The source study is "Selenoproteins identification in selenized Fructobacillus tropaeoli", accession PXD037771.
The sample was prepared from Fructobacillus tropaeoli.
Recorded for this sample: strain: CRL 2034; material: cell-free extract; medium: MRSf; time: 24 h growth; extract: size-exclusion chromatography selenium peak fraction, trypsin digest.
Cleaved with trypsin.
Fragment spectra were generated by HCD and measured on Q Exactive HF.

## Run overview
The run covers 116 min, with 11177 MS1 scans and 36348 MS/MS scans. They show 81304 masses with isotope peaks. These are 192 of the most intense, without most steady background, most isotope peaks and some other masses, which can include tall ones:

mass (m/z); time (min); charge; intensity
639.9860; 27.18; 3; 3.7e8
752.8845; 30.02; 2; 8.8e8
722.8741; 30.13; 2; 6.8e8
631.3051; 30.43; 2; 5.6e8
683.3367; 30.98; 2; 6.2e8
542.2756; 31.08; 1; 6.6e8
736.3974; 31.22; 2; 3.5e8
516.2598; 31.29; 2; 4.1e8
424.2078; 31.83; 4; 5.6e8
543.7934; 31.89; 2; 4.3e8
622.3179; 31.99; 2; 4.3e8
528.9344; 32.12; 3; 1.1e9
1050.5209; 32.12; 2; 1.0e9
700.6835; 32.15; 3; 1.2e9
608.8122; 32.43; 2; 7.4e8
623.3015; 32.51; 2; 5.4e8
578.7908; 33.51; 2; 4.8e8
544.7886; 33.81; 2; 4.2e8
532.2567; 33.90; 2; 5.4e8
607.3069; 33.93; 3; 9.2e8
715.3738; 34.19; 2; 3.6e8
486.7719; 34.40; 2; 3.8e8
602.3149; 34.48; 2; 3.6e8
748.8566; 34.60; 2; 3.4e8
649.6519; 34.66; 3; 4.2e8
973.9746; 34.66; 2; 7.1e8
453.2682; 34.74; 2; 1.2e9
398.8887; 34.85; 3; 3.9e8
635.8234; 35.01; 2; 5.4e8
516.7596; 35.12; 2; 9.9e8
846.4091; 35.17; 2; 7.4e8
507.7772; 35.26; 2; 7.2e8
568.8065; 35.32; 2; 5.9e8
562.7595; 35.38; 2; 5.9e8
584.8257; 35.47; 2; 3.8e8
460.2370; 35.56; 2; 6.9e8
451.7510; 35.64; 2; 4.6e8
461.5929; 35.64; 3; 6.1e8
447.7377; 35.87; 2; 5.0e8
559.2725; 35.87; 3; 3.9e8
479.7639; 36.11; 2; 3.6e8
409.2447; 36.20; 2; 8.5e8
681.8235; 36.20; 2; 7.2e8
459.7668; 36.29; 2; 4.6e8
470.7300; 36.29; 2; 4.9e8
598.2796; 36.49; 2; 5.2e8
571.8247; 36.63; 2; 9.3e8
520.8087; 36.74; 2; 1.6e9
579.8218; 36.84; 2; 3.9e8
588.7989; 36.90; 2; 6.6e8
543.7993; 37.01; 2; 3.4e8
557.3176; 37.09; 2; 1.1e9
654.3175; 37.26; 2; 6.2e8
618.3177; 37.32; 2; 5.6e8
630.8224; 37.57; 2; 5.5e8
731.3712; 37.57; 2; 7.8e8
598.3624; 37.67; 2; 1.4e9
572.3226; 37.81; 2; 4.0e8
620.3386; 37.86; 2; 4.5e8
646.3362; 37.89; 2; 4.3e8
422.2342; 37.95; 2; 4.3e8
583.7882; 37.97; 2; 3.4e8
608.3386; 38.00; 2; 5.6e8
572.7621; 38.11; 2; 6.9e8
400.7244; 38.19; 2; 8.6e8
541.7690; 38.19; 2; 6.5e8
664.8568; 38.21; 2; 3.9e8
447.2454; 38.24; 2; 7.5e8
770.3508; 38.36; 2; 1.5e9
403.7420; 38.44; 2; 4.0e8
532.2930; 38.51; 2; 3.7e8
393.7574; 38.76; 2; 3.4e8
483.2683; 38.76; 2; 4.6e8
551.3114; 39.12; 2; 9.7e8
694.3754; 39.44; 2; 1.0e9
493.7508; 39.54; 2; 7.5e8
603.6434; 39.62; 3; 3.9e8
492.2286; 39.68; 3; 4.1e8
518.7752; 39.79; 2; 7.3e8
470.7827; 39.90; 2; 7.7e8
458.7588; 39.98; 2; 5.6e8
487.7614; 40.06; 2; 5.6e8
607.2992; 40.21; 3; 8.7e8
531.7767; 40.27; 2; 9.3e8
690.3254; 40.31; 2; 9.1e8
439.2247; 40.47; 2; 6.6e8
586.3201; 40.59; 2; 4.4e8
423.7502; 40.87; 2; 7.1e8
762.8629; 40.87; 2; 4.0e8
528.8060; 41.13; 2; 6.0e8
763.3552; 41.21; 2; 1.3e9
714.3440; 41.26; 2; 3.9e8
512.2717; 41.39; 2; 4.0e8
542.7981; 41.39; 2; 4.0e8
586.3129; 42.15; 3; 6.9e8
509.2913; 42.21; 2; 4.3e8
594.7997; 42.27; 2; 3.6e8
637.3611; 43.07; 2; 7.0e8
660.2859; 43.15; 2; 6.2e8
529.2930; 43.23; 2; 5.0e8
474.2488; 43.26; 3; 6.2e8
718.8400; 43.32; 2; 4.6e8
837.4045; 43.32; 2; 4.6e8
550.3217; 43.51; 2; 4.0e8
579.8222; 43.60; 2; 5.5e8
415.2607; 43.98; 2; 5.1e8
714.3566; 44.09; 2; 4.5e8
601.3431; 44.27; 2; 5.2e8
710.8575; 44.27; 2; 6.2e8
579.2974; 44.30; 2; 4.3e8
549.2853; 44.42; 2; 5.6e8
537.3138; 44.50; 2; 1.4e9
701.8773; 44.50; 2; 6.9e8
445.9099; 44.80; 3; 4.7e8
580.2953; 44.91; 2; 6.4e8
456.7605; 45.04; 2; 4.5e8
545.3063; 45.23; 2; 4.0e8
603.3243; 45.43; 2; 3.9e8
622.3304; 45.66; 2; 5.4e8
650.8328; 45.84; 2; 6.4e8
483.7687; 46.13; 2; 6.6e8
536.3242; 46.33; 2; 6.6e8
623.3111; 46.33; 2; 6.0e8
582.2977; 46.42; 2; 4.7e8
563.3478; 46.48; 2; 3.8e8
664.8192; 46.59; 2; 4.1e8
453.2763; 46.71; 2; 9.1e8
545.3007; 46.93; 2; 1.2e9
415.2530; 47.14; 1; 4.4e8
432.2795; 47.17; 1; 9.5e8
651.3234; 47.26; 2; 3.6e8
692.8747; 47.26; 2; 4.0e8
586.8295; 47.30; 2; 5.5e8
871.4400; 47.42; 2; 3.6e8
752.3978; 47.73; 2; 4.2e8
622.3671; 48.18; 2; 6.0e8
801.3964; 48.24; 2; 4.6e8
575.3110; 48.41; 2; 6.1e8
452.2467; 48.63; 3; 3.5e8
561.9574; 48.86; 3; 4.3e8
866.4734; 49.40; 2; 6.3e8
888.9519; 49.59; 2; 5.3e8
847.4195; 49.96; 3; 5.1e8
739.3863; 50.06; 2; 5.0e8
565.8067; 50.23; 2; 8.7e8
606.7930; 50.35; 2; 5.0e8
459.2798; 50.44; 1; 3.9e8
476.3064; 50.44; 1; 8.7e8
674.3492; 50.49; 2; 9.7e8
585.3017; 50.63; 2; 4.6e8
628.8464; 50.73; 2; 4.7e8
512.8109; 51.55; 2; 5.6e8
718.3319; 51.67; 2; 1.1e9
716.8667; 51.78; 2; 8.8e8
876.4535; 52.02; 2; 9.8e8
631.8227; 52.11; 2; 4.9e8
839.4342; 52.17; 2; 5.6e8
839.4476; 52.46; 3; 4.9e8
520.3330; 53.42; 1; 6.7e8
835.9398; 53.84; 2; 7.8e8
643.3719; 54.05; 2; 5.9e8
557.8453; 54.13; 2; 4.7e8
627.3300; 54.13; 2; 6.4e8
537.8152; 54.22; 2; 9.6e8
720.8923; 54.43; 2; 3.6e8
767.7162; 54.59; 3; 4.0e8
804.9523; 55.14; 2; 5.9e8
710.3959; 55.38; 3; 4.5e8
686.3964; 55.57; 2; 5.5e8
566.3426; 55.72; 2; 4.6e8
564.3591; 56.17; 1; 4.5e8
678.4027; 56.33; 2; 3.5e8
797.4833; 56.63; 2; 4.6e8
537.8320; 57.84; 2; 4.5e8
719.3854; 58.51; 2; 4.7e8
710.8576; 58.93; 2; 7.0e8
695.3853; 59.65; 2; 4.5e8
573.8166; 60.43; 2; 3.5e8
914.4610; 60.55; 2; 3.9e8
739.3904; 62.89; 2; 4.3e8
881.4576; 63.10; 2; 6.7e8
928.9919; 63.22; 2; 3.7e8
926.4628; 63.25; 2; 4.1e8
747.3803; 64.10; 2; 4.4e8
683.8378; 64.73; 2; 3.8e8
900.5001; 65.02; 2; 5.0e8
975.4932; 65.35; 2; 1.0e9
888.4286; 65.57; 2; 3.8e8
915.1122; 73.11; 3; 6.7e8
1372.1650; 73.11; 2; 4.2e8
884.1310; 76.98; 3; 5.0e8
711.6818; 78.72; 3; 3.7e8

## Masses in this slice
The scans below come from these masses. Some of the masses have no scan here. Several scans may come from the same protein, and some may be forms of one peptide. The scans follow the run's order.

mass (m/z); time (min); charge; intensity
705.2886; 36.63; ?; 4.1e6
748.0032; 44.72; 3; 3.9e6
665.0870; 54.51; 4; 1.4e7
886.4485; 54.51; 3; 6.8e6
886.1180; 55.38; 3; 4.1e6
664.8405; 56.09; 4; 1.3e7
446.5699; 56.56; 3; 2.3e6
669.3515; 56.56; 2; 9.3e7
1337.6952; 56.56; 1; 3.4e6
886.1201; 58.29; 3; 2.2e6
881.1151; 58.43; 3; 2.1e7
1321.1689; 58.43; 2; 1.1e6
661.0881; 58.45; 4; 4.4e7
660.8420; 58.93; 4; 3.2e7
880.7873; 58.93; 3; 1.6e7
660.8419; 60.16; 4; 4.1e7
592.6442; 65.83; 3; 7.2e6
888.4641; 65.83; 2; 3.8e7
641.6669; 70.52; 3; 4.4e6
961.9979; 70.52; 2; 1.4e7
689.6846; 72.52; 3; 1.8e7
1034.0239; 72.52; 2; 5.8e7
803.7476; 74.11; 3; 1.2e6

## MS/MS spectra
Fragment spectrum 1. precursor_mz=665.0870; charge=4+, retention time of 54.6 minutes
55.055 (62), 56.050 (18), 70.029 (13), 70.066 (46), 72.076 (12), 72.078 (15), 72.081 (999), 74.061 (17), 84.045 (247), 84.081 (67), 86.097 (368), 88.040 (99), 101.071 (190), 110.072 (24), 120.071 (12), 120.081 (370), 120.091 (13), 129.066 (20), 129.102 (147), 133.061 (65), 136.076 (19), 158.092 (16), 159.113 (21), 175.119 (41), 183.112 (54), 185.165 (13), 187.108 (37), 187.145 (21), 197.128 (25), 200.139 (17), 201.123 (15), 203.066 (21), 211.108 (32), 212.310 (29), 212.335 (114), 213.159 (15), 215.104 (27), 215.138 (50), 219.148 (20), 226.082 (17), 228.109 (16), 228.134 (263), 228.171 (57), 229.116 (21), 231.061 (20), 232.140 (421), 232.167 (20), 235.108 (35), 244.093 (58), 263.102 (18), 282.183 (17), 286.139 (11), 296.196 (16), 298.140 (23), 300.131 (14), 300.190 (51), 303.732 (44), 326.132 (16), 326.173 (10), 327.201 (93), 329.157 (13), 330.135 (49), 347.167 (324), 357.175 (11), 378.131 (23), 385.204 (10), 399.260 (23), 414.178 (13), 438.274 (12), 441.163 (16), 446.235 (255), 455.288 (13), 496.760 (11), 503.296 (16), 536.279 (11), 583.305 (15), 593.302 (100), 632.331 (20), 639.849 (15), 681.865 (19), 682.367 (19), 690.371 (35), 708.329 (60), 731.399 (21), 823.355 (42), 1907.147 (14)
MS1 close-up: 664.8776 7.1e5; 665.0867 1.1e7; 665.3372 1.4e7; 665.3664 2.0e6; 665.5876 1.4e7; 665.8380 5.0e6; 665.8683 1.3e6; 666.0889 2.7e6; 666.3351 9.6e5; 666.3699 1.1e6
Proposed peptide: LNVKPLM[Oxidation]SHELTLDQVDDFVN[Deamidated]GR
How sure: near certain, 98%
Source protein: Threonine dehydrogenase or Mannitol dehydrogenase (Mdh) (FTRO_0013510, A0A3F3GZ18)
Peak labels: 175.119 [y1]; 232.140 [y2]; 347.167 [y3]; 446.235 [y4]; 593.302 [y5]; 708.329 [y6]; 823.355 [y7]; 228.134 [b2]; 327.201 [b3]; 583.305 [b10++]; 639.849 [b11++]; 690.371 [b12++]; 158.092 [y1-NH3]; 329.157 [y3-H2O]; 211.108 [b2-NH3]; 438.274 [b4-NH3]; 219.148 [b4-H2O++]; 200.139 [a2]; 187.108 [int(VD-CO)]; 187.145 [int(LT-CO)]; 197.128 [int(LT-H2O)]; 201.123 [int(LD-CO)]; 203.066 [int(DD-CO)]; 215.104 [int(VD)]; 215.138 [int(LT)]; 228.171 [int(VK)]; 229.116 [int(LD)]; 231.061 [int(DD)]; 235.108 [int(DF-CO)]; 244.093 [int(DQ)]; 263.102 [int(DF)]; 357.175 [int(LDQ)]; 378.131 [int(DDF)]; 70.066 [imm(P)]; 72.081 [imm(V)]; 74.061 [imm(T)]; 84.045 [imm(E-H2O)]; 84.081 [imm(K-NH3)]; 86.097 [imm(L/I)]; 88.040 [imm(D)]; 101.071 [imm(Q)]; 110.072 [imm(H)]; 120.081 [imm(F)]

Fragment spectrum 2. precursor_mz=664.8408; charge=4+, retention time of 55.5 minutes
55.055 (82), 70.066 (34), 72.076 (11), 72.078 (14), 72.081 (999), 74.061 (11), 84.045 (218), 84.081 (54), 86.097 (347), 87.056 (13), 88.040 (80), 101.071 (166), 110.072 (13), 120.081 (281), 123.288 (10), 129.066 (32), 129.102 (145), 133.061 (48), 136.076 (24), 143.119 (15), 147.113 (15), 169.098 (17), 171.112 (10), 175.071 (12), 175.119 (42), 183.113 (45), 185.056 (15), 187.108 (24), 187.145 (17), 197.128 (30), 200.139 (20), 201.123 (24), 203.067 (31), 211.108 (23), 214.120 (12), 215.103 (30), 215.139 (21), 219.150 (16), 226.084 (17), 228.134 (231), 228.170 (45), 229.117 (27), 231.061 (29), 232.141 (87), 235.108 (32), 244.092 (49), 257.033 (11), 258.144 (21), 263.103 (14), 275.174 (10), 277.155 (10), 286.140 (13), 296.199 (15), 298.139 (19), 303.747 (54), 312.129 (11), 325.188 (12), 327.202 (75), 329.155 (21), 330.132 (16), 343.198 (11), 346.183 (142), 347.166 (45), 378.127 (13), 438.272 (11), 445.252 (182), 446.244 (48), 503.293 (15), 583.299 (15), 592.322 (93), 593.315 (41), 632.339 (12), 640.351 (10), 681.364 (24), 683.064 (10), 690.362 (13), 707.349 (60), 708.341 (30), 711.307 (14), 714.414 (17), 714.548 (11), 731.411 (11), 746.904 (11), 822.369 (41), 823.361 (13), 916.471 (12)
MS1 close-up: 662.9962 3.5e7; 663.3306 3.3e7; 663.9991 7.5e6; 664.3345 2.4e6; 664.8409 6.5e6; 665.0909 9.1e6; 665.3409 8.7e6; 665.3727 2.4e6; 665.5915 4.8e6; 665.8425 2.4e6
Relative to scan 1, the neutral mass is about 0.98 Da lighter. The peaks in common include scan 1's b2, b3, b10++, b12++, y1 and y2. Moved by the same mass: that scan's y3 to 346.183, y4 to 445.252, y5 to 592.322, y6 to 707.349, y7 to 822.369.
Proposed peptide: LNVKPLM[Oxidation]SHELTLDQVDDFVNGR
How sure: near certain, 99%
Source protein: Threonine dehydrogenase or Mannitol dehydrogenase (Mdh) (FTRO_0013510, A0A3F3GZ18)
Peak labels: 175.119 [y1]; 232.141 [y2]; 346.183 [y3]; 445.252 [y4]; 592.322 [y5]; 707.349 [y6]; 822.369 [y7]; 228.134 [b2]; 327.202 [b3]; 583.299 [b10++]; 690.362 [b12++]; 746.904 [b13++]; 329.155 [y3-NH3]; 211.108 [b2-NH3]; 438.272 [b4-NH3]; 219.150 [b4-H2O++]; 681.364 [b12-H2O++]; 200.139 [a2]; 187.108 [int(VD-CO)]; 187.145 [int(LT-CO)]; 197.128 [int(LT-H2O)]; 201.123 [int(LD-CO)]; 203.067 [int(DD-CO)]; 214.120 [int(NV)]; 215.103 [int(VD)]; 215.139 [int(LT)]; 228.170 [int(VK)]; 229.117 [int(LD)]; 231.061 [int(DD)]; 235.108 [int(DF-CO)]; 244.092 [int(DQ)]; 263.103 [int(DF)]; 330.132 [int(VDD)]; 378.127 [int(DDF)]; 70.066 [imm(P)]; 72.081 [imm(V)]; 74.061 [imm(T)]; 84.045 [imm(E-H2O)]; 84.081 [imm(K-NH3)]; 86.097 [imm(L/I)]; 87.056 [imm(N)]; 88.040 [imm(D)]; 101.071 [imm(Q)]; 110.072 [imm(H)]; 120.081 [imm(F)]

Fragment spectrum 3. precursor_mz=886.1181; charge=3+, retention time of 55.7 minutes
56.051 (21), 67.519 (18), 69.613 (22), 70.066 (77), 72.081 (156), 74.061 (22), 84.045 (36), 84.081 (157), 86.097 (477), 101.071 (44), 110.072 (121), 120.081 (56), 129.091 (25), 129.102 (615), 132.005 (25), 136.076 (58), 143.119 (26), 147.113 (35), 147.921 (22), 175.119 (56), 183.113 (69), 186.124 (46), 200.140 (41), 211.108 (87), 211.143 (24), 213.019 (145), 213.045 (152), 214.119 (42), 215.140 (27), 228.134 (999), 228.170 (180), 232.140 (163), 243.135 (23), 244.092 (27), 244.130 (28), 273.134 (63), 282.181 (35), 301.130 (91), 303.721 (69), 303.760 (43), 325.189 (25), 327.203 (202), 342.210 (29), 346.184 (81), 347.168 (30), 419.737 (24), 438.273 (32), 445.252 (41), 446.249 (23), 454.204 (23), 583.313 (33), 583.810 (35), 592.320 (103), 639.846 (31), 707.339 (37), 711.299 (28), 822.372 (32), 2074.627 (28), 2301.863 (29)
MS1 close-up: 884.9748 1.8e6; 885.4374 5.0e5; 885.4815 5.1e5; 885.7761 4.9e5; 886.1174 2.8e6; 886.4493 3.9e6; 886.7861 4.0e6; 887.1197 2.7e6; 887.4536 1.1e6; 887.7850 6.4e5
The same neutral mass as scan 2, at another charge and at about the same time. Shared peaks include scan 2's b2, b3, y1, y2, y3, y4, y5 and y7.
Proposed peptide: LNVKPLM[Oxidation]SHELTLDQVDDFVNGR
How sure: near certain, 99%
Source protein: Threonine dehydrogenase or Mannitol dehydrogenase (Mdh) (FTRO_0013510, A0A3F3GZ18)
Peak labels: 175.119 [y1]; 232.140 [y2]; 346.184 [y3]; 445.252 [y4]; 592.320 [y5]; 822.372 [y7]; 228.134 [b2]; 327.203 [b3]; 639.846 [b11++]; 211.108 [b2-NH3]; 438.273 [b4-NH3]; 200.140 [a2]; 186.124 [int(NV-CO)]; 211.143 [int(PL)]; 214.119 [int(NV)]; 215.140 [int(LT)]; 228.170 [int(VK)]; 243.135 [int(EL)]; 244.092 [int(DQ)]; 70.066 [imm(P)]; 72.081 [imm(V)]; 74.061 [imm(T)]; 84.045 [imm(E-H2O)]; 84.081 [imm(K-NH3)]; 86.097 [imm(L/I)]; 101.071 [imm(Q)]; 110.072 [imm(H)]; 120.081 [imm(F)]

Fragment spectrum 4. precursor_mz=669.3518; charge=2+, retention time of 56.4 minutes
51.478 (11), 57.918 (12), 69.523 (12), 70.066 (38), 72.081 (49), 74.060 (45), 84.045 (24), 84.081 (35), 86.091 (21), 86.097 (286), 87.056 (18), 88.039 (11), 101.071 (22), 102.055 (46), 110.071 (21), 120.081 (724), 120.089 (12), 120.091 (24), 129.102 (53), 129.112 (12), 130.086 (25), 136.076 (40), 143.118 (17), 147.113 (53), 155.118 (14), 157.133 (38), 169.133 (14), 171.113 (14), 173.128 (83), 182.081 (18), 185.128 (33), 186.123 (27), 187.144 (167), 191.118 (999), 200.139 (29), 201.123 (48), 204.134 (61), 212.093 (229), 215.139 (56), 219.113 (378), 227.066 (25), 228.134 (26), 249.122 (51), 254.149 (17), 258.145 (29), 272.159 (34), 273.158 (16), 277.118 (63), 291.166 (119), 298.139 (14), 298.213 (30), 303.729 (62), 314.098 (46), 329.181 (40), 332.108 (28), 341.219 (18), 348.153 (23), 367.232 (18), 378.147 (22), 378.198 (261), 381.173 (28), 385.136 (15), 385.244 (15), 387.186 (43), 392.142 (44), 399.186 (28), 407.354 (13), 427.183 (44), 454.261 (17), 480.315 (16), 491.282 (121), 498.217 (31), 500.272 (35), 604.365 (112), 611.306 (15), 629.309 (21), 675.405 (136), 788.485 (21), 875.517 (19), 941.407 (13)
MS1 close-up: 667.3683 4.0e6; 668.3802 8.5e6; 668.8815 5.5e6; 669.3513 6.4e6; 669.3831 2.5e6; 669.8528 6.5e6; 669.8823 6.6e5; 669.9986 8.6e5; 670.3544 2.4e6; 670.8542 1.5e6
Proposed peptide: AFEDSLALLSSGK
How sure: near certain, 99%
Source protein: Threonine dehydrogenase or Mannitol dehydrogenase (Mdh) (FTRO_0013510, A0A3F3GZ18)
Peak labels: 147.113 [y1]; 204.134 [y2]; 291.166 [y3]; 378.198 [y4]; 491.282 [y5]; 604.365 [y6]; 675.405 [y7]; 788.485 [y8]; 875.517 [y9]; 219.113 [b2]; 348.153 [b3]; 129.102 [y1-H2O]; 130.086 [y1-NH3]; 186.123 [y2-H2O]; 273.158 [y3-H2O]; 191.118 [a2]; 157.133 [int(LA-CO)]; 173.128 [int(SL-CO)]; 185.128 [int(LA)]; 201.123 [int(SL)]; 249.122 [int(FE-CO)]; 254.149 [int(SLA-H2O)]; 272.159 [int(SLA)]; 277.118 [int(FE)]; 298.213 [int(LAL)]; 314.098 [int(EDS-H2O)]; 332.108 [int(EDS)]; 385.244 [int(SLAL)]; 387.186 [int(DSLA)]; 392.142 [int(FED)]; 84.045 [imm(E-H2O)]; 84.081 [imm(K-NH3)]; 86.097 [imm(L/I)]; 88.039 [imm(D)]; 102.055 [imm(E)]; 120.081 [imm(F)]

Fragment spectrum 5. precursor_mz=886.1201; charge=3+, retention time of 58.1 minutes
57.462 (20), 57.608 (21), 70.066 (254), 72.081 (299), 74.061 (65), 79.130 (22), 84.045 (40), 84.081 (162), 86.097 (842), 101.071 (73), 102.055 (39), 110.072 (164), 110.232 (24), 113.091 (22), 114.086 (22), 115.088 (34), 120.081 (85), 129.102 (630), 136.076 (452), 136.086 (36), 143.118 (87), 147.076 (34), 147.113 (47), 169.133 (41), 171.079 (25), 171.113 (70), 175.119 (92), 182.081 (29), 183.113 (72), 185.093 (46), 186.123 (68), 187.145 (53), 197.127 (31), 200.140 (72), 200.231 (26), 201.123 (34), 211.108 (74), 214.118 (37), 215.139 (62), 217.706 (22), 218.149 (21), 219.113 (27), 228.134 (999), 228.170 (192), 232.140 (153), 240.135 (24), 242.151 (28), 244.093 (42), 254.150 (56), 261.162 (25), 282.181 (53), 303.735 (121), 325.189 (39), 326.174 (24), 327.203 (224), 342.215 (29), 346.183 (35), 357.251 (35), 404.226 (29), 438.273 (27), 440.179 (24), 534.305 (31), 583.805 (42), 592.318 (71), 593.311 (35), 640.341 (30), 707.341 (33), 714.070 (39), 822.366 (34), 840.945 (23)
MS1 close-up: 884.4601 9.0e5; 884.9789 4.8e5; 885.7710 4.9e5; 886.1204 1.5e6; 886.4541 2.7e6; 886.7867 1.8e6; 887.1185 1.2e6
The same neutral mass as scan 2, at another charge, but 3 min later. The peaks in common include scan 2's b2, b3, y1, y2, y3, y5, y6 and y7.
Proposed peptide: LNVKPLM[Oxidation]SHELTLDQVDDFVNGR
How sure: very likely, 90%
Source protein: Threonine dehydrogenase or Mannitol dehydrogenase (Mdh) (FTRO_0013510, A0A3F3GZ18)
Peak labels: 175.119 [y1]; 232.140 [y2]; 346.183 [y3]; 592.318 [y5]; 707.341 [y6]; 822.366 [y7]; 228.134 [b2]; 327.203 [b3]; 211.108 [b2-NH3]; 438.273 [b4-NH3]; 200.140 [a2]; 186.123 [int(NV-CO)]; 187.145 [int(LT-CO)]; 197.127 [int(LT-H2O)]; 214.118 [int(NV)]; 215.139 [int(LT)]; 228.170 [int(VK)]; 244.093 [int(DQ)]; 342.215 [int(NVK)]; 70.066 [imm(P)]; 72.081 [imm(V)]; 74.061 [imm(T)]; 84.045 [imm(E-H2O)]; 84.081 [imm(K-NH3)]; 86.097 [imm(L/I)]; 101.071 [imm(Q)]; 102.055 [imm(E)]; 110.072 [imm(H)]; 120.081 [imm(F)]

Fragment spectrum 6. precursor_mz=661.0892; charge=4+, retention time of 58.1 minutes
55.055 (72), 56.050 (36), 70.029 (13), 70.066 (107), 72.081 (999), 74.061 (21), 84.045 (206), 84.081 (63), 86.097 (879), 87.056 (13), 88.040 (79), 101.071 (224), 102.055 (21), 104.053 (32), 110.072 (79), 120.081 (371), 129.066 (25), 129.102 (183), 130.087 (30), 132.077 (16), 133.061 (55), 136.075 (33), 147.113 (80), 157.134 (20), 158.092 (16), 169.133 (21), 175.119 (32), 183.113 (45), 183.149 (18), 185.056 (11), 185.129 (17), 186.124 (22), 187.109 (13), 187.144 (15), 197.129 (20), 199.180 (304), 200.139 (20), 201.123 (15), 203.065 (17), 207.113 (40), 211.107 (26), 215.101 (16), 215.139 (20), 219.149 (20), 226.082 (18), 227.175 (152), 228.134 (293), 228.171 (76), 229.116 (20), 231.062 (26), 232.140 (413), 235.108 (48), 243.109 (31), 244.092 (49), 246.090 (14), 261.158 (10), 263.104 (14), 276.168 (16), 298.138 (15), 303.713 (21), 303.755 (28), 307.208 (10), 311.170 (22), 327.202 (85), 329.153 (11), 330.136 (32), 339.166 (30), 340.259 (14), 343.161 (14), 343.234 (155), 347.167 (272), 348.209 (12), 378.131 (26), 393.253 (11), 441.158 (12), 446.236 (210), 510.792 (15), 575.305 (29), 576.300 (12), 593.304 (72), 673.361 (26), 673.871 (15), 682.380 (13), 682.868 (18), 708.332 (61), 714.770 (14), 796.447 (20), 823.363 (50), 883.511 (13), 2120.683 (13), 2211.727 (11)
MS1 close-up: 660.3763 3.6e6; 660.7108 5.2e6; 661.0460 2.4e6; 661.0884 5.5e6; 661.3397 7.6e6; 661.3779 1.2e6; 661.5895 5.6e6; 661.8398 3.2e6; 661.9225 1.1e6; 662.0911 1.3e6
Against scan 1, this peptide measures about 15.99 Da lighter. Recurring here: scan 1's b3, y1, y2, y3, y4, y5, y6 and y7. Shifted by that mass, divided by the ion's charge: scan 1's b10++ to 575.305, b12++ to 682.380.
Proposed peptide: LNVKPLMSHELTLDQVDDFVN[Deamidated]GR
How sure: near certain, 99%
Source protein: Threonine dehydrogenase or Mannitol dehydrogenase (Mdh) (FTRO_0013510, A0A3F3GZ18)
Peak labels: 175.119 [y1]; 232.140 [y2]; 347.167 [y3]; 446.236 [y4]; 593.304 [y5]; 708.332 [y6]; 823.363 [y7]; 228.134 [b2]; 327.202 [b3]; 883.511 [b8]; 510.792 [b9++]; 575.305 [b10++]; 682.380 [b12++]; 158.092 [y1-NH3]; 330.136 [y3-NH3]; 211.107 [b2-NH3]; 219.149 [b4-H2O++]; 673.361 [b12-H2O++]; 673.871 [b12-NH3++]; 200.139 [a2]; 187.109 [int(VD-CO)]; 187.144 [int(LT-CO)]; 197.129 [int(LT-H2O)]; 201.123 [int(LD-CO)]; 203.065 [int(DD-CO)]; 215.101 [int(VD)]; 215.139 [int(LT)]; 228.171 [int(VK)]; 229.116 [int(LD)]; 231.062 [int(DD)]; 235.108 [int(DF-CO)]; 244.092 [int(DQ)]; 263.104 [int(DF)]; 343.161 [int(DQV)]; 378.131 [int(DDF)]; 70.066 [imm(P)]; 72.081 [imm(V)]; 74.061 [imm(T)]; 84.045 [imm(E-H2O)]; 84.081 [imm(K-NH3)]; 86.097 [imm(L/I)]; 87.056 [imm(N)]; 88.040 [imm(D)]; 101.071 [imm(Q)]; 102.055 [imm(E)]; 104.053 [imm(M)]; 110.072 [imm(H)]; 120.081 [imm(F)]

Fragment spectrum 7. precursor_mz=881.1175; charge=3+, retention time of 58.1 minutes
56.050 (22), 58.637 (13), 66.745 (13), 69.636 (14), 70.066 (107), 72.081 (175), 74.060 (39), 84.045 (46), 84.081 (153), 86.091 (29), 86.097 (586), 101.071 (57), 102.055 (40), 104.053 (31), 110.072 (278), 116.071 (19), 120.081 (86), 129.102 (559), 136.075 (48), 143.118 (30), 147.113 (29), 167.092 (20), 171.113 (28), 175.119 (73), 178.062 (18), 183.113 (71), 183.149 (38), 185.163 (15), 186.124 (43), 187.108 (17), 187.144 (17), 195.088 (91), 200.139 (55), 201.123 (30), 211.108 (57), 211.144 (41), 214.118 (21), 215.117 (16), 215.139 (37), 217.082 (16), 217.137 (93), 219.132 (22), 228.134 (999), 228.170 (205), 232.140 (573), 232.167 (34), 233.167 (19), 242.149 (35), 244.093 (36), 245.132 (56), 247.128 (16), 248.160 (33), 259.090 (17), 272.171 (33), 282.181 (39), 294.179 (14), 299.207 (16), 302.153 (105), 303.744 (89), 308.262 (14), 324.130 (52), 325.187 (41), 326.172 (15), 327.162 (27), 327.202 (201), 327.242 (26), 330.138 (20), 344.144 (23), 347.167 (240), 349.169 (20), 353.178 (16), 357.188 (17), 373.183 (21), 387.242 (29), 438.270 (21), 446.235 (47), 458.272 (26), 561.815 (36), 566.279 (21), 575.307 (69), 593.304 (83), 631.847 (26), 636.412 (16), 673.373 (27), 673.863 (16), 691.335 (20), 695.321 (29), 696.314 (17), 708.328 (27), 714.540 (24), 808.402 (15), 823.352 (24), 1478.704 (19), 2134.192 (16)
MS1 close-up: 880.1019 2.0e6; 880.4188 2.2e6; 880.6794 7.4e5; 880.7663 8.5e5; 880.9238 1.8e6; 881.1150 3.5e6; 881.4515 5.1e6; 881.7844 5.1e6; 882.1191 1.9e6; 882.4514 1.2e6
The same neutral mass as scan 6, at another charge and at about the same time. The peaks in common include that scan's b10++, y1, y2, y3, y4, y5, y6 and y7.
Proposed peptide: LNVKPLMSHELTLDQVDDFVN[Deamidated]GR
How sure: near certain, 99%
Source protein: Threonine dehydrogenase or Mannitol dehydrogenase (Mdh) (FTRO_0013510, A0A3F3GZ18)
Peak labels: 175.119 [y1]; 232.140 [y2]; 347.167 [y3]; 446.235 [y4]; 593.304 [y5]; 708.328 [y6]; 823.352 [y7]; 228.134 [b2]; 327.202 [b3]; 575.307 [b10++]; 631.847 [b11++]; 330.138 [y3-NH3]; 211.108 [b2-NH3]; 438.270 [b4-NH3]; 673.373 [b12-H2O++]; 673.863 [b12-NH3++]; 200.139 [a2]; 299.207 [a3]; 183.149 [int(PL-CO)]; 186.124 [int(NV-CO)]; 187.144 [int(LT-CO)]; 211.144 [int(PL)]; 214.118 [int(NV)]; 215.139 [int(LT)]; 217.137 [int(LM-CO)]; 228.170 [int(VK)]; 244.093 [int(DQ)]; 245.132 [int(LM)]; 695.321 [int(PLMSHE)]; 70.066 [imm(P)]; 72.081 [imm(V)]; 74.060 [imm(T)]; 84.045 [imm(E-H2O)]; 84.081 [imm(K-NH3)]; 86.097 [imm(L/I)]; 101.071 [imm(Q)]; 102.055 [imm(E)]; 104.053 [imm(M)]; 110.072 [imm(H)]; 120.081 [imm(F)]

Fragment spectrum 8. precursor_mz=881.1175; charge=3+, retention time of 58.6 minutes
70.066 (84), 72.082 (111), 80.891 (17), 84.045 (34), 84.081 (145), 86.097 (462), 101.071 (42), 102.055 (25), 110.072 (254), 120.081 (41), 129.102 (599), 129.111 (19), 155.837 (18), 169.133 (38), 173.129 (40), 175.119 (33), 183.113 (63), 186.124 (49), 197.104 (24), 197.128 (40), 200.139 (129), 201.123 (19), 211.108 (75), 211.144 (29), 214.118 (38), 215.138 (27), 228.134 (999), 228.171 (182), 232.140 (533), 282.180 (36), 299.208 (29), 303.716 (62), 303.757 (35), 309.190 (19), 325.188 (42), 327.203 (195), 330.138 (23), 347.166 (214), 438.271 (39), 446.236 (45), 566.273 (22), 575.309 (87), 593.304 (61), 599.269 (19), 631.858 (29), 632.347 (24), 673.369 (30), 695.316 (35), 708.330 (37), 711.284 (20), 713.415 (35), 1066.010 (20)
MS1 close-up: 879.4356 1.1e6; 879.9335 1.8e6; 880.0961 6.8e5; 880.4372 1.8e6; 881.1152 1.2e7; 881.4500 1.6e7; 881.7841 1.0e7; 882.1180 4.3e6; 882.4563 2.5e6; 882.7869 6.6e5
The same precursor as scan 7 and at about the same time. Recurring here: scan 7's b3, b10++, y1, y2, y3, y4, y5 and y6.
Proposed peptide: LNVKPLMSHELTLDQVDDFVN[Deamidated]GR
How sure: very likely, 90%
Source protein: Threonine dehydrogenase or Mannitol dehydrogenase (Mdh) (FTRO_0013510, A0A3F3GZ18)
Peak labels: 175.119 [y1]; 232.140 [y2]; 347.166 [y3]; 446.236 [y4]; 593.304 [y5]; 708.330 [y6]; 228.134 [b2]; 327.203 [b3]; 575.309 [b10++]; 330.138 [y3-NH3]; 211.108 [b2-NH3]; 309.190 [b3-H2O]; 438.271 [b4-NH3]; 673.369 [b12-H2O++]; 200.139 [a2]; 299.208 [a3]; 186.124 [int(NV-CO)]; 197.128 [int(LT-H2O)]; 211.144 [int(PL)]; 214.118 [int(NV)]; 215.138 [int(LT)]; 228.171 [int(VK)]; 566.273 [int(PLMSH)]; 695.316 [int(PLMSHE)]; 70.066 [imm(P)]; 72.082 [imm(V)]; 84.045 [imm(E-H2O)]; 84.081 [imm(K-NH3)]; 86.097 [imm(L/I)]; 101.071 [imm(Q)]; 102.055 [imm(E)]; 110.072 [imm(H)]; 120.081 [imm(F)]

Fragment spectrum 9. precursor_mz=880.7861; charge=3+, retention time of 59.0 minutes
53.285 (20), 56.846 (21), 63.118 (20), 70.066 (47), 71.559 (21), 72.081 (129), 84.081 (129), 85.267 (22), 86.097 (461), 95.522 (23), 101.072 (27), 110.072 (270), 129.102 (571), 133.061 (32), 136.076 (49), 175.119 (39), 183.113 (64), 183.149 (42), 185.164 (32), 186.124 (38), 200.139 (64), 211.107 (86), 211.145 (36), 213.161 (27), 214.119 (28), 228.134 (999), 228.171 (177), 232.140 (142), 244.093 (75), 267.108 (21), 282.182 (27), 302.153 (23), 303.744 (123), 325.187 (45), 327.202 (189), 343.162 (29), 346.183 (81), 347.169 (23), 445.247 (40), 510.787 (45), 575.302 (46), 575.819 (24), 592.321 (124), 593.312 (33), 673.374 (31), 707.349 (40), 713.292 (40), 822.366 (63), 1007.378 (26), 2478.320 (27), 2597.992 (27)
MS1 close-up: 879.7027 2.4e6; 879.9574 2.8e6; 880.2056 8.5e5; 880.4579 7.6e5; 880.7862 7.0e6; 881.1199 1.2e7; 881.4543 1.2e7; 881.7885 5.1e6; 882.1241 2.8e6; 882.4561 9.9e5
Relative to scan 6, the neutral mass is about 0.99 Da lighter. The peaks in common include scan 6's b2, b3, b9++, b10++, y1 and y2. Moved by the same mass: that scan's y3 to 346.183, y4 to 445.247, y5 to 592.321, y6 to 707.349, y7 to 822.366.
Proposed peptide: LNVKPLMSHELTLDQVDDFVNGR
How sure: near certain, 99%
Source protein: Threonine dehydrogenase or Mannitol dehydrogenase (Mdh) (FTRO_0013510, A0A3F3GZ18)
Peak labels: 175.119 [y1]; 232.140 [y2]; 346.183 [y3]; 445.247 [y4]; 592.321 [y5]; 707.349 [y6]; 822.366 [y7]; 228.134 [b2]; 327.202 [b3]; 510.787 [b9++]; 575.302 [b10++]; 211.107 [b2-NH3]; 673.374 [b12-H2O++]; 200.139 [a2]; 183.149 [int(PL-CO)]; 186.124 [int(NV-CO)]; 211.145 [int(PL)]; 214.119 [int(NV)]; 228.171 [int(VK)]; 244.093 [int(DQ)]; 267.108 [int(HE)]; 343.162 [int(DQV)]; 70.066 [imm(P)]; 72.081 [imm(V)]; 84.081 [imm(K-NH3)]; 86.097 [imm(L/I)]; 101.072 [imm(Q)]; 110.072 [imm(H)]

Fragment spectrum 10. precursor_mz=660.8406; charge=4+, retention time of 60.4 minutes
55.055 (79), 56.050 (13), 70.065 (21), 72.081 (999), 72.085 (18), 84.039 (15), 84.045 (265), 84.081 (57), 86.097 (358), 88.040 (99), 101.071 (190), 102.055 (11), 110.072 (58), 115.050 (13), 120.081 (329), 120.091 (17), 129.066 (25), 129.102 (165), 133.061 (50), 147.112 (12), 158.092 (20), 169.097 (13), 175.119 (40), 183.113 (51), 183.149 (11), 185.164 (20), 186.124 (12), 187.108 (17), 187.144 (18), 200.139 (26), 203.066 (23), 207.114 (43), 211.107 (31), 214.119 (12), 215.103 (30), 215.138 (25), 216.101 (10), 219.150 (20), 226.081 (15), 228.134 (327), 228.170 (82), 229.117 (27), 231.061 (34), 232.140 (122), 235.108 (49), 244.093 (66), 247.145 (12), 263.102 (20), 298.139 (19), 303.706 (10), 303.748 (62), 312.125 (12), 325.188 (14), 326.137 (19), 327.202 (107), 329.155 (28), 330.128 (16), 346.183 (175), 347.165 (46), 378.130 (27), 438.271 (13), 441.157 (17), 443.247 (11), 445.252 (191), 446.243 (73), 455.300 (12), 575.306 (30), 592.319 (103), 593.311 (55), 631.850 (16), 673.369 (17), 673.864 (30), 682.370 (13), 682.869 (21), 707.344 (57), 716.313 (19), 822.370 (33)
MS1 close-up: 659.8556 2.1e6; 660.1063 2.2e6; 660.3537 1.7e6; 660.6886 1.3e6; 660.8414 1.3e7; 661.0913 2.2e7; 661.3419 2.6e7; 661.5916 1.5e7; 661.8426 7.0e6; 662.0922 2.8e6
The same neutral mass as scan 9, in a different charge state. Shared peaks include scan 9's b10++, y1, y2, y3, y4, y5, y6 and y7.
Proposed peptide: LNVKPLMSHELTLDQVDDFVNGR
How sure: near certain, 99%
Source protein: Threonine dehydrogenase or Mannitol dehydrogenase (Mdh) (FTRO_0013510, A0A3F3GZ18)
Peak labels: 175.119 [y1]; 232.140 [y2]; 346.183 [y3]; 445.252 [y4]; 592.319 [y5]; 707.344 [y6]; 822.370 [y7]; 228.134 [b2]; 327.202 [b3]; 455.300 [b4]; 575.306 [b10++]; 631.850 [b11++]; 682.370 [b12++]; 158.092 [y1-NH3]; 329.155 [y3-NH3]; 211.107 [b2-NH3]; 438.271 [b4-NH3]; 219.150 [b4-H2O++]; 673.369 [b12-H2O++]; 673.864 [b12-NH3++]; 200.139 [a2]; 186.124 [int(NV-CO)]; 187.108 [int(VD-CO)]; 187.144 [int(LT-CO)]; 203.066 [int(DD-CO)]; 214.119 [int(NV)]; 215.103 [int(VD)]; 215.138 [int(LT)]; 228.170 [int(VK)]; 229.117 [int(LD)]; 231.061 [int(DD)]; 235.108 [int(DF-CO)]; 244.093 [int(DQ)]; 247.145 [int(FV)]; 263.102 [int(DF)]; 330.128 [int(VDD)]; 378.130 [int(DDF)]; 443.247 [int(LTLD)]; 70.065 [imm(P)]; 72.081 [imm(V)]; 84.045 [imm(E-H2O)]; 84.081 [imm(K-NH3)]; 86.097 [imm(L/I)]; 88.040 [imm(D)]; 101.071 [imm(Q)]; 102.055 [imm(E)]; 110.072 [imm(H)]; 120.081 [imm(F)]; 682.869 [b12++ iso1]

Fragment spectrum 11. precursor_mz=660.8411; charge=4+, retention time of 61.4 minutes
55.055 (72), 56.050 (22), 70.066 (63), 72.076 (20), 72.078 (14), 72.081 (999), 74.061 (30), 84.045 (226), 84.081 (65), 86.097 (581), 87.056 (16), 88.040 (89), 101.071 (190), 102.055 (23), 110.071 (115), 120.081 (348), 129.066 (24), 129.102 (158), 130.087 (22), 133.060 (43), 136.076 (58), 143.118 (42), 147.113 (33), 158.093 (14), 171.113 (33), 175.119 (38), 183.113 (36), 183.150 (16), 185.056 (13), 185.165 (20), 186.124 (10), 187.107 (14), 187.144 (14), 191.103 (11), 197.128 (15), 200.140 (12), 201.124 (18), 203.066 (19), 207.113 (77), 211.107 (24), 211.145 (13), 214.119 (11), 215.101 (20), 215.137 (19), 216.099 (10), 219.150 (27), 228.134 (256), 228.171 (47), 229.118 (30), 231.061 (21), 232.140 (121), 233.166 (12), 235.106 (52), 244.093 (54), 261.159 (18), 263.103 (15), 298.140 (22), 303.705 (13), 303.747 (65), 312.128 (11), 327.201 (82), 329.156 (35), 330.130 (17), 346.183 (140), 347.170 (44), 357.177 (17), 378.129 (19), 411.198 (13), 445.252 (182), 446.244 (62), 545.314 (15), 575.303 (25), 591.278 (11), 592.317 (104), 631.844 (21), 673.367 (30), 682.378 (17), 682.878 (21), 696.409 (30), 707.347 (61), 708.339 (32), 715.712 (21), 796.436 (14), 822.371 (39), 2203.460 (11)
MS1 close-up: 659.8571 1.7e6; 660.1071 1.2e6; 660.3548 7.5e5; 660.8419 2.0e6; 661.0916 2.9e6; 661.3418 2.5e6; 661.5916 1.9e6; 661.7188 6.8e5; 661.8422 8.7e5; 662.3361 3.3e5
The same neutral mass as scan 9, at another charge, but 2 min later. The peaks in common include scan 9's b10++, y1, y2, y3, y4, y5, y6 and y7.
Proposed peptide: LNVKPLMSHELTLDQVDDFVNGR
How sure: near certain, 99%
Source protein: Threonine dehydrogenase or Mannitol dehydrogenase (Mdh) (FTRO_0013510, A0A3F3GZ18)
Peak labels: 175.119 [y1]; 232.140 [y2]; 346.183 [y3]; 445.252 [y4]; 592.317 [y5]; 707.347 [y6]; 822.371 [y7]; 228.134 [b2]; 327.201 [b3]; 575.303 [b10++]; 631.844 [b11++]; 682.378 [b12++]; 796.436 [b14++]; 158.093 [y1-NH3]; 329.156 [y3-NH3]; 211.107 [b2-NH3]; 219.150 [b4-H2O++]; 673.367 [b12-H2O++]; 200.140 [a2]; 183.150 [int(PL-CO)]; 186.124 [int(NV-CO)]; 187.107 [int(VD-CO)]; 187.144 [int(LT-CO)]; 197.128 [int(LT-H2O)]; 201.124 [int(LD-CO)]; 203.066 [int(DD-CO)]; 211.145 [int(PL)]; 214.119 [int(NV)]; 215.101 [int(VD)]; 215.137 [int(LT)]; 216.099 [int(DQ-CO)]; 228.171 [int(VK)]; 229.118 [int(LD)]; 231.061 [int(DD)]; 235.106 [int(DF-CO)]; 244.093 [int(DQ)]; 263.103 [int(DF)]; 330.130 [int(VDD)]; 357.177 [int(LDQ)]; 378.129 [int(DDF)]; 70.066 [imm(P)]; 72.081 [imm(V)]; 74.061 [imm(T)]; 84.045 [imm(E-H2O)]; 84.081 [imm(K-NH3)]; 86.097 [imm(L/I)]; 87.056 [imm(N)]; 88.040 [imm(D)]; 101.071 [imm(Q)]; 102.055 [imm(E)]; 110.071 [imm(H)]; 120.081 [imm(F)]; 682.878 [b12++ iso1]

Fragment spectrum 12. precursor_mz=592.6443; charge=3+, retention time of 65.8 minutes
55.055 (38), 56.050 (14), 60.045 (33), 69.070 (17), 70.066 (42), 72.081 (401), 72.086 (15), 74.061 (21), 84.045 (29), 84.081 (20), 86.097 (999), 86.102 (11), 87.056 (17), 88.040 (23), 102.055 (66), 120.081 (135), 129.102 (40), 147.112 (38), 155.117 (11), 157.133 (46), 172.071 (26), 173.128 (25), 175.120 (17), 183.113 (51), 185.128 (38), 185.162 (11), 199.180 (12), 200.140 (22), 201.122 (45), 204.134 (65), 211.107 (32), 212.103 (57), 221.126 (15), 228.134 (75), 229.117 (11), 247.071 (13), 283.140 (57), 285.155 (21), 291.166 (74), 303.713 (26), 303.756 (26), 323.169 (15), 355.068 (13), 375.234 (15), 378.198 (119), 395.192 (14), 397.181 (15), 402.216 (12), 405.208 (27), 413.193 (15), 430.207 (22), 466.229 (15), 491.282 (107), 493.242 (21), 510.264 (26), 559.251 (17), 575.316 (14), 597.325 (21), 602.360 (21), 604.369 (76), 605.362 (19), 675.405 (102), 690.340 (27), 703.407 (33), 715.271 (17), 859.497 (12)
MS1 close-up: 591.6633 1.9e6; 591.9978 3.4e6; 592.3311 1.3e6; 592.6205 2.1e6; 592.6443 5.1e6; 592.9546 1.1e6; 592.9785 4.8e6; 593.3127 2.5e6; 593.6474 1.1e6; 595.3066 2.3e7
Against scan 4, the neutral mass is about 438.22 Da heavier. Shared peaks include that scan's y1, y2, y3, y4, y5, y6 and y7.
Proposed peptide: INPNAFEDSLALLSSGK
How sure: near certain, 99%
Source protein: Threonine dehydrogenase or Mannitol dehydrogenase (Mdh) (FTRO_0013510, A0A3F3GZ18)
Peak labels: 147.112 [y1]; 74.061 [y1++]; 204.134 [y2]; 291.166 [y3]; 378.198 [y4]; 491.282 [y5]; 604.369 [y6]; 675.405 [y7]; 228.134 [b2]; 510.264 [b5]; 129.102 [y1-H2O]; 211.107 [b2-NH3]; 493.242 [b5-NH3]; 200.140 [a2]; 157.133 [int(LA-CO)]; 173.128 [int(SL-CO)]; 183.113 [int(SL-H2O)]; 185.128 [int(LA)]; 201.122 [int(SL)]; 212.103 [int(NP)]; 283.140 [int(PNA)]; 397.181 [int(NPNA)]; 430.207 [int(PNAF)]; 559.251 [int(PNAFE)]; 60.045 [imm(S)]; 70.066 [imm(P)]; 84.045 [imm(E-H2O)]; 84.081 [imm(K-NH3)]; 86.097 [imm(L/I)]; 87.056 [imm(N)]; 88.040 [imm(D)]; 102.055 [imm(E)]; 120.081 [imm(F)]

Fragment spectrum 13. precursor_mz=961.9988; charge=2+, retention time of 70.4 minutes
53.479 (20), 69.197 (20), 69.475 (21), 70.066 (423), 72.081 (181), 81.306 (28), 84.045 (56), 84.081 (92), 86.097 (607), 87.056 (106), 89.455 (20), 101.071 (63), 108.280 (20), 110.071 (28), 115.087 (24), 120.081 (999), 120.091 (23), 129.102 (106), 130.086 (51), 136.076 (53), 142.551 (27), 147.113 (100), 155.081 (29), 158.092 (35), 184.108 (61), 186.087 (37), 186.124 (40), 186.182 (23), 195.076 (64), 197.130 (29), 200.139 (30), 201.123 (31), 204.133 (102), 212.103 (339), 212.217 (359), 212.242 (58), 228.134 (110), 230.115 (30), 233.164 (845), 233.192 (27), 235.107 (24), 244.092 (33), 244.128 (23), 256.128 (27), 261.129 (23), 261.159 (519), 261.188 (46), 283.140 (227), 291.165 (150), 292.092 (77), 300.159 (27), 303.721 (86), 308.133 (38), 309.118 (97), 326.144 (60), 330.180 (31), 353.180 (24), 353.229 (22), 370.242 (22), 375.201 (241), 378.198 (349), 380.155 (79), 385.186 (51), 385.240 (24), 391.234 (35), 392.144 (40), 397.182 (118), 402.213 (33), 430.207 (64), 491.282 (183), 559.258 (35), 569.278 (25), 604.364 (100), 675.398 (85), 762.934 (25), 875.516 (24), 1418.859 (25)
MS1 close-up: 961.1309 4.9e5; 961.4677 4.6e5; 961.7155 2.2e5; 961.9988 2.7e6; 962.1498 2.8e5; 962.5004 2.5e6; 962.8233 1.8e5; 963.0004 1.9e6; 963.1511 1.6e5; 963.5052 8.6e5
Relative to scan 12, this peptide measures about 147.07 Da heavier. The peaks in common include scan 12's y1, y2, y3, y4, y5, y6 and y7. Moved by the same mass: that scan's b2 to 375.201 (b3 here).
Proposed peptide: FINPNAFEDSLALLSSGK
How sure: near certain, 99%
Source protein: Threonine dehydrogenase or Mannitol dehydrogenase (Mdh) (FTRO_0013510, A0A3F3GZ18)
Peak labels: 147.113 [y1]; 204.133 [y2]; 291.165 [y3]; 378.198 [y4]; 491.282 [y5]; 604.364 [y6]; 675.398 [y7]; 875.516 [y9]; 261.159 [b2]; 375.201 [b3]; 129.102 [y1-H2O]; 130.086 [y1-NH3]; 186.124 [y2-H2O]; 233.164 [a2]; 158.092 [int(NA-CO)]; 184.108 [int(NP-CO)]; 186.087 [int(NA)]; 200.139 [int(IN-CO)]; 201.123 [int(SL)]; 212.103 [int(NP)]; 228.134 [int(IN)]; 283.140 [int(PNA)]; 326.144 [int(NPN)]; 392.144 [int(FED)]; 397.182 [int(NPNA)]; 430.207 [int(PNAF)]; 70.066 [imm(P)]; 84.045 [imm(E-H2O)]; 84.081 [imm(K-NH3)]; 86.097 [imm(L/I)]; 87.056 [imm(N)]; 120.081 [imm(F)]

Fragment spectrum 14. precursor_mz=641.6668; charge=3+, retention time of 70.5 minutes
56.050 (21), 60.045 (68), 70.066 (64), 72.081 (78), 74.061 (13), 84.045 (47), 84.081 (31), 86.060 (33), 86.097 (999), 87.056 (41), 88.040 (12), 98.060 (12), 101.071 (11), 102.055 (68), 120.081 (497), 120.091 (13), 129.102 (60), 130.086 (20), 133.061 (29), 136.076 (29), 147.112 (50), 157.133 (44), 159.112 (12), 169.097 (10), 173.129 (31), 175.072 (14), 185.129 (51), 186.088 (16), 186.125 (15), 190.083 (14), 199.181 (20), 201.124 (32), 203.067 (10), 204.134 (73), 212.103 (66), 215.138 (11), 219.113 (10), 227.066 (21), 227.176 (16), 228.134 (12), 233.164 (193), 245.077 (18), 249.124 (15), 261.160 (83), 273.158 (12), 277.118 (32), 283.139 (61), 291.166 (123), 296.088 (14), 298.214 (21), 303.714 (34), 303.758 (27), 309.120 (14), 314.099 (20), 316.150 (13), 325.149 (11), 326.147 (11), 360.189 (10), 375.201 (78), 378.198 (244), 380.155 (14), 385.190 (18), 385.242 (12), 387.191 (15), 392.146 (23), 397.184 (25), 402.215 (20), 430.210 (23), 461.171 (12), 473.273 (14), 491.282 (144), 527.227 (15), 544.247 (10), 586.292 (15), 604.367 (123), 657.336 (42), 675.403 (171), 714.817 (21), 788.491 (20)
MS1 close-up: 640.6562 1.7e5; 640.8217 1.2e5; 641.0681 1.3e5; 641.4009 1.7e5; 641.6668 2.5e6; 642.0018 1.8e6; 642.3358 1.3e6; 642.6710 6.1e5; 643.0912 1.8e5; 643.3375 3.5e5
Same neutral mass as scan 13, at another charge and at about the same time. The peaks in common include that scan's b3, y1, y2, y3, y4, y5, y6 and y7.
Proposed peptide: FINPNAFEDSLALLSSGK
How sure: near certain, 99%
Source protein: Threonine dehydrogenase or Mannitol dehydrogenase (Mdh) (FTRO_0013510, A0A3F3GZ18)
Peak labels: 147.112 [y1]; 74.061 [y1++]; 204.134 [y2]; 291.166 [y3]; 378.198 [y4]; 491.282 [y5]; 604.367 [y6]; 675.403 [y7]; 788.491 [y8]; 261.160 [b2]; 375.201 [b3]; 586.292 [b5]; 657.336 [b6]; 129.102 [y1-H2O]; 130.086 [y1-NH3]; 186.125 [y2-H2O]; 273.158 [y3-H2O]; 360.189 [y4-H2O]; 473.273 [y5-H2O]; 233.164 [a2]; 157.133 [int(LA-CO)]; 173.129 [int(SL-CO)]; 175.072 [int(SS)]; 185.129 [int(LA)]; 186.088 [int(NA)]; 199.181 [int(LL-CO)]; 201.124 [int(SL)]; 203.067 [int(DS)]; 212.103 [int(NP)]; 219.113 [int(AF)]; 227.066 [int(ED-H2O)]; 227.176 [int(LL)]; 228.134 [int(IN)]; 245.077 [int(ED)]; 249.124 [int(FE-CO)]; 277.118 [int(FE)]; 283.139 [int(PNA)]; 298.214 [int(LAL)]; 316.150 [int(DSL)]; 326.147 [int(NPN)]; 385.242 [int(SLAL)]; 392.146 [int(FED)]; 397.184 [int(NPNA)]; 430.210 [int(PNAF)]; 60.045 [imm(S)]; 70.066 [imm(P)]; 84.045 [imm(E-H2O)]; 84.081 [imm(K-NH3)]; 86.097 [imm(L/I)]; 87.056 [imm(N)]; 88.040 [imm(D)]; 102.055 [imm(E)]; 120.081 [imm(F)]

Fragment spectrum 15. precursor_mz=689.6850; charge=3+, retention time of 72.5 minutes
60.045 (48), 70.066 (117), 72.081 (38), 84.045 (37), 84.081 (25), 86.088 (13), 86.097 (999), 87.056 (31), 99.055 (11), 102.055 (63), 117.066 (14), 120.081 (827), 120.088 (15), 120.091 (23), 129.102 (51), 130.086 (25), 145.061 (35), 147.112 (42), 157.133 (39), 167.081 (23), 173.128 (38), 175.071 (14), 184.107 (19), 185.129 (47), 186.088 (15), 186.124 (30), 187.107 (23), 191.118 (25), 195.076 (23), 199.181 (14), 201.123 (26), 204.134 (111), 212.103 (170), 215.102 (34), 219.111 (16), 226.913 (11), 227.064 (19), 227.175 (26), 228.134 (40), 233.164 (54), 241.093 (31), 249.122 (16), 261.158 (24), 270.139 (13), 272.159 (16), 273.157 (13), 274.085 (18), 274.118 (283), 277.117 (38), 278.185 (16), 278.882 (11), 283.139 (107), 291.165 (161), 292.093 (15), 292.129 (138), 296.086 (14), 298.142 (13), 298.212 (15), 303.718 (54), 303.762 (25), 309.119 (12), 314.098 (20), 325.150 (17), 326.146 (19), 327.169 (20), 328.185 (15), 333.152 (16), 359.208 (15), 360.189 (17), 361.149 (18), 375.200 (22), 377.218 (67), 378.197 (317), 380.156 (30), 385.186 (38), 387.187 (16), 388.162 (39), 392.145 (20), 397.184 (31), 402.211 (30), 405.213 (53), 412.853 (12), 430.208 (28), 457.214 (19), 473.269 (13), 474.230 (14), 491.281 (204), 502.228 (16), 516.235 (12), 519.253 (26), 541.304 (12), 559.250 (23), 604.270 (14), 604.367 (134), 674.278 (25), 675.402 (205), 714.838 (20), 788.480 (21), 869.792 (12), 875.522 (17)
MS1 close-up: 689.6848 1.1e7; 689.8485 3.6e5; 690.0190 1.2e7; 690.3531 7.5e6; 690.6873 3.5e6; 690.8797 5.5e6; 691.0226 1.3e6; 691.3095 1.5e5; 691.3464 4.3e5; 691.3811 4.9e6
Against scan 13, the neutral mass is about 144.05 Da heavier. Shared peaks include that scan's y1, y2, y3, y4, y5, y6, y7 and y9. Moved by the same mass: that scan's b2 to 405.213 (b4 here), b3 to 519.253 (b5 here).
Proposed peptide: GSFINPNAFEDSLALLSSGK
How sure: near certain, 99%
Source protein: Threonine dehydrogenase or Mannitol dehydrogenase (Mdh) (FTRO_0013510, A0A3F3GZ18)
Peak labels: 147.112 [y1]; 204.134 [y2]; 291.165 [y3]; 378.197 [y4]; 491.281 [y5]; 604.367 [y6]; 675.402 [y7]; 788.480 [y8]; 875.522 [y9]; 145.061 [b2]; 292.129 [b3]; 405.213 [b4]; 519.253 [b5]; 129.102 [y1-H2O]; 130.086 [y1-NH3]; 186.124 [y2-H2O]; 187.107 [y2-NH3]; 273.157 [y3-H2O]; 360.189 [y4-H2O]; 473.269 [y5-H2O]; 274.118 [b3-H2O]; 502.228 [b5-NH3]; 117.066 [a2]; 377.218 [a4]; 157.133 [int(LA-CO)]; 173.128 [int(SL-CO)]; 175.071 [int(SS)]; 184.107 [int(NP-CO)]; 185.129 [int(LA)]; 186.088 [int(NA)]; 191.118 [int(AF-CO)]; 199.181 [int(LL-CO)]; 201.123 [int(SL)]; 212.103 [int(NP)]; 219.111 [int(AF)]; 227.175 [int(LL)]; 228.134 [int(IN)]; 233.164 [int(FI-CO)]; 249.122 [int(FE-CO)]; 261.158 [int(FI)]; 272.159 [int(SLA)]; 277.117 [int(FE)]; 283.139 [int(PNA)]; 298.212 [int(LAL)]; 326.146 [int(NPN)]; 333.152 [int(NAF)]; 375.200 [int(FIN)]; 387.187 [int(DSLA)]; 392.145 [int(FED)]; 397.184 [int(NPNA)]; 430.208 [int(PNAF)]; 559.250 [int(PNAFE)]; 674.278 [int(PNAFED)]; 60.045 [imm(S)]; 70.066 [imm(P)]; 84.045 [imm(E-H2O)]; 84.081 [imm(K-NH3)]; 86.097 [imm(L/I)]; 87.056 [imm(N)]; 102.055 [imm(E)]; 120.081 [imm(F)]

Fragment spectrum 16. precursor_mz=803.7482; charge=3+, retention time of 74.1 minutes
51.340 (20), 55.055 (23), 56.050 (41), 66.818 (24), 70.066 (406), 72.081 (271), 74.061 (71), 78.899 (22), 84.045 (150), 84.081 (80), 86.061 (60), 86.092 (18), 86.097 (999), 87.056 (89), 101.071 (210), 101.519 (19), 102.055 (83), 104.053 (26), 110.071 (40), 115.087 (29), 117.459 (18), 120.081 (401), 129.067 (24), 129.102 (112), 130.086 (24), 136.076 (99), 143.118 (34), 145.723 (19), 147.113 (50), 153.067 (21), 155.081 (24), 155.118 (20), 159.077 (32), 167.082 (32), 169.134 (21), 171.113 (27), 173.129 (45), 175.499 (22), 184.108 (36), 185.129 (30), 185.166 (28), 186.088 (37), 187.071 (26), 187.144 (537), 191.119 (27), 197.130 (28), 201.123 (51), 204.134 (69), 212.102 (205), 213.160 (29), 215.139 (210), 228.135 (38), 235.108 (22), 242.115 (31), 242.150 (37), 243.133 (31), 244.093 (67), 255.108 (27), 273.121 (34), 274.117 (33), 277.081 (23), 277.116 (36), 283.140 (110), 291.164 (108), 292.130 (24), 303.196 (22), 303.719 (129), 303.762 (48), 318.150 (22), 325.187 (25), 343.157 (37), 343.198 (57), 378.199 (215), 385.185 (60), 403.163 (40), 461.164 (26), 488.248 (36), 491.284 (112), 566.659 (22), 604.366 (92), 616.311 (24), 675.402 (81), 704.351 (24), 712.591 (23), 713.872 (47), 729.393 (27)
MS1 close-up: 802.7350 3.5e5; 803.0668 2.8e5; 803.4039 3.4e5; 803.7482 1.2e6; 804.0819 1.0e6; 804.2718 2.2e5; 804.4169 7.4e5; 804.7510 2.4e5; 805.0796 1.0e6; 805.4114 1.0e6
Compared with scan 15, the neutral mass is about 342.19 Da heavier. Recurring here: that scan's y1, y2, y3, y4, y5, y6 and y7.
Proposed peptide: TIQGSFINPNAFEDSLALLSSGK
How sure: very likely, 90%
Source protein: Threonine dehydrogenase or Mannitol dehydrogenase (Mdh) (FTRO_0013510, A0A3F3GZ18)
Peak labels: 147.113 [y1]; 74.061 [y1++]; 204.134 [y2]; 291.164 [y3]; 378.199 [y4]; 491.284 [y5]; 604.366 [y6]; 675.402 [y7]; 215.139 [b2]; 343.198 [b3]; 129.102 [y1-H2O]; 130.086 [y1-NH3]; 197.130 [b2-H2O]; 325.187 [b3-H2O]; 616.311 [b6-H2O]; 729.393 [b7-H2O]; 187.144 [a2]; 173.129 [int(SL-CO)]; 184.108 [int(NP-CO)]; 185.129 [int(LA)]; 186.088 [int(QG)]; 201.123 [int(SL)]; 212.102 [int(NP)]; 228.135 [int(IN)]; 235.108 [int(SF)]; 242.150 [int(IQ)]; 255.108 [int(QGS-H2O)]; 273.121 [int(QGS)]; 274.117 [int(GSF-H2O)]; 277.116 [int(FE)]; 283.140 [int(PNA)]; 292.130 [int(GSF)]; 70.066 [imm(P)]; 84.045 [imm(E-H2O)]; 84.081 [imm(K-NH3)]; 86.097 [imm(L/I)]; 87.056 [imm(N)]; 101.071 [imm(Q)]; 102.055 [imm(E)]; 120.081 [imm(F)]

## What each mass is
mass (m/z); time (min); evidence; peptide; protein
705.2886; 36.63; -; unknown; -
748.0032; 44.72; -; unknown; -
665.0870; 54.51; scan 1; LNVKPLM[Oxidation]SHELTLDQVDDFVN[Deamidated]GR; Threonine dehydrogenase or Mannitol dehydrogenase (Mdh) (A0A3F3GZ18)
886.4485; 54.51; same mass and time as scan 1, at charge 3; LNVKPLM[Oxidation]SHELTLDQVDDFVN[Deamidated]GR; Threonine dehydrogenase or Mannitol dehydrogenase (Mdh) (A0A3F3GZ18)
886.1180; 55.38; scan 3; LNVKPLM[Oxidation]SHELTLDQVDDFVNGR; Threonine dehydrogenase or Mannitol dehydrogenase (Mdh) (A0A3F3GZ18)
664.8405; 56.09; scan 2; LNVKPLM[Oxidation]SHELTLDQVDDFVNGR; Threonine dehydrogenase or Mannitol dehydrogenase (Mdh) (A0A3F3GZ18)
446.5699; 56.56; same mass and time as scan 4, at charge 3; AFEDSLALLSSGK; Threonine dehydrogenase or Mannitol dehydrogenase (Mdh) (A0A3F3GZ18)
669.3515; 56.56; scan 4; AFEDSLALLSSGK; Threonine dehydrogenase or Mannitol dehydrogenase (Mdh) (A0A3F3GZ18)
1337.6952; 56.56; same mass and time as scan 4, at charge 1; AFEDSLALLSSGK; Threonine dehydrogenase or Mannitol dehydrogenase (Mdh) (A0A3F3GZ18)
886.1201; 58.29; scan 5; LNVKPLM[Oxidation]SHELTLDQVDDFVNGR; Threonine dehydrogenase or Mannitol dehydrogenase (Mdh) (A0A3F3GZ18)
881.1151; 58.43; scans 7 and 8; LNVKPLMSHELTLDQVDDFVN[Deamidated]GR; Threonine dehydrogenase or Mannitol dehydrogenase (Mdh) (A0A3F3GZ18)
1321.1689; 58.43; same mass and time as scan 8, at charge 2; LNVKPLMSHELTLDQVDDFVN[Deamidated]GR; Threonine dehydrogenase or Mannitol dehydrogenase (Mdh) (A0A3F3GZ18)
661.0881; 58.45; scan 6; LNVKPLMSHELTLDQVDDFVN[Deamidated]GR; Threonine dehydrogenase or Mannitol dehydrogenase (Mdh) (A0A3F3GZ18)
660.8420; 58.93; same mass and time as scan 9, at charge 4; LNVKPLMSHELTLDQVDDFVNGR; Threonine dehydrogenase or Mannitol dehydrogenase (Mdh) (A0A3F3GZ18)
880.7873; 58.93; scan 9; LNVKPLMSHELTLDQVDDFVNGR; Threonine dehydrogenase or Mannitol dehydrogenase (Mdh) (A0A3F3GZ18)
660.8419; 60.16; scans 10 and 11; LNVKPLMSHELTLDQVDDFVNGR; Threonine dehydrogenase or Mannitol dehydrogenase (Mdh) (A0A3F3GZ18)
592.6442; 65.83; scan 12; INPNAFEDSLALLSSGK; Threonine dehydrogenase or Mannitol dehydrogenase (Mdh) (A0A3F3GZ18)
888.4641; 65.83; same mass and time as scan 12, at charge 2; INPNAFEDSLALLSSGK; Threonine dehydrogenase or Mannitol dehydrogenase (Mdh) (A0A3F3GZ18)
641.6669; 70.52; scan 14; FINPNAFEDSLALLSSGK; Threonine dehydrogenase or Mannitol dehydrogenase (Mdh) (A0A3F3GZ18)
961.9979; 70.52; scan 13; FINPNAFEDSLALLSSGK; Threonine dehydrogenase or Mannitol dehydrogenase (Mdh) (A0A3F3GZ18)
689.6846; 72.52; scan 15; GSFINPNAFEDSLALLSSGK; Threonine dehydrogenase or Mannitol dehydrogenase (Mdh) (A0A3F3GZ18)
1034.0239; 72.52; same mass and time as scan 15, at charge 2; GSFINPNAFEDSLALLSSGK; Threonine dehydrogenase or Mannitol dehydrogenase (Mdh) (A0A3F3GZ18)
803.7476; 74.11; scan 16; TIQGSFINPNAFEDSLALLSSGK; Threonine dehydrogenase or Mannitol dehydrogenase (Mdh) (A0A3F3GZ18)

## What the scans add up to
- Scans 1, 2, 3, 4, 5, 6, 7, 8, 9, 10, 11, 12, 13, 14, 15 and 16: 6 peptides of Threonine dehydrogenase or Mannitol dehydrogenase (Mdh) (FTRO_0013510, A0A3F3GZ18). These scans cover residues 277-322 of its 338 residues.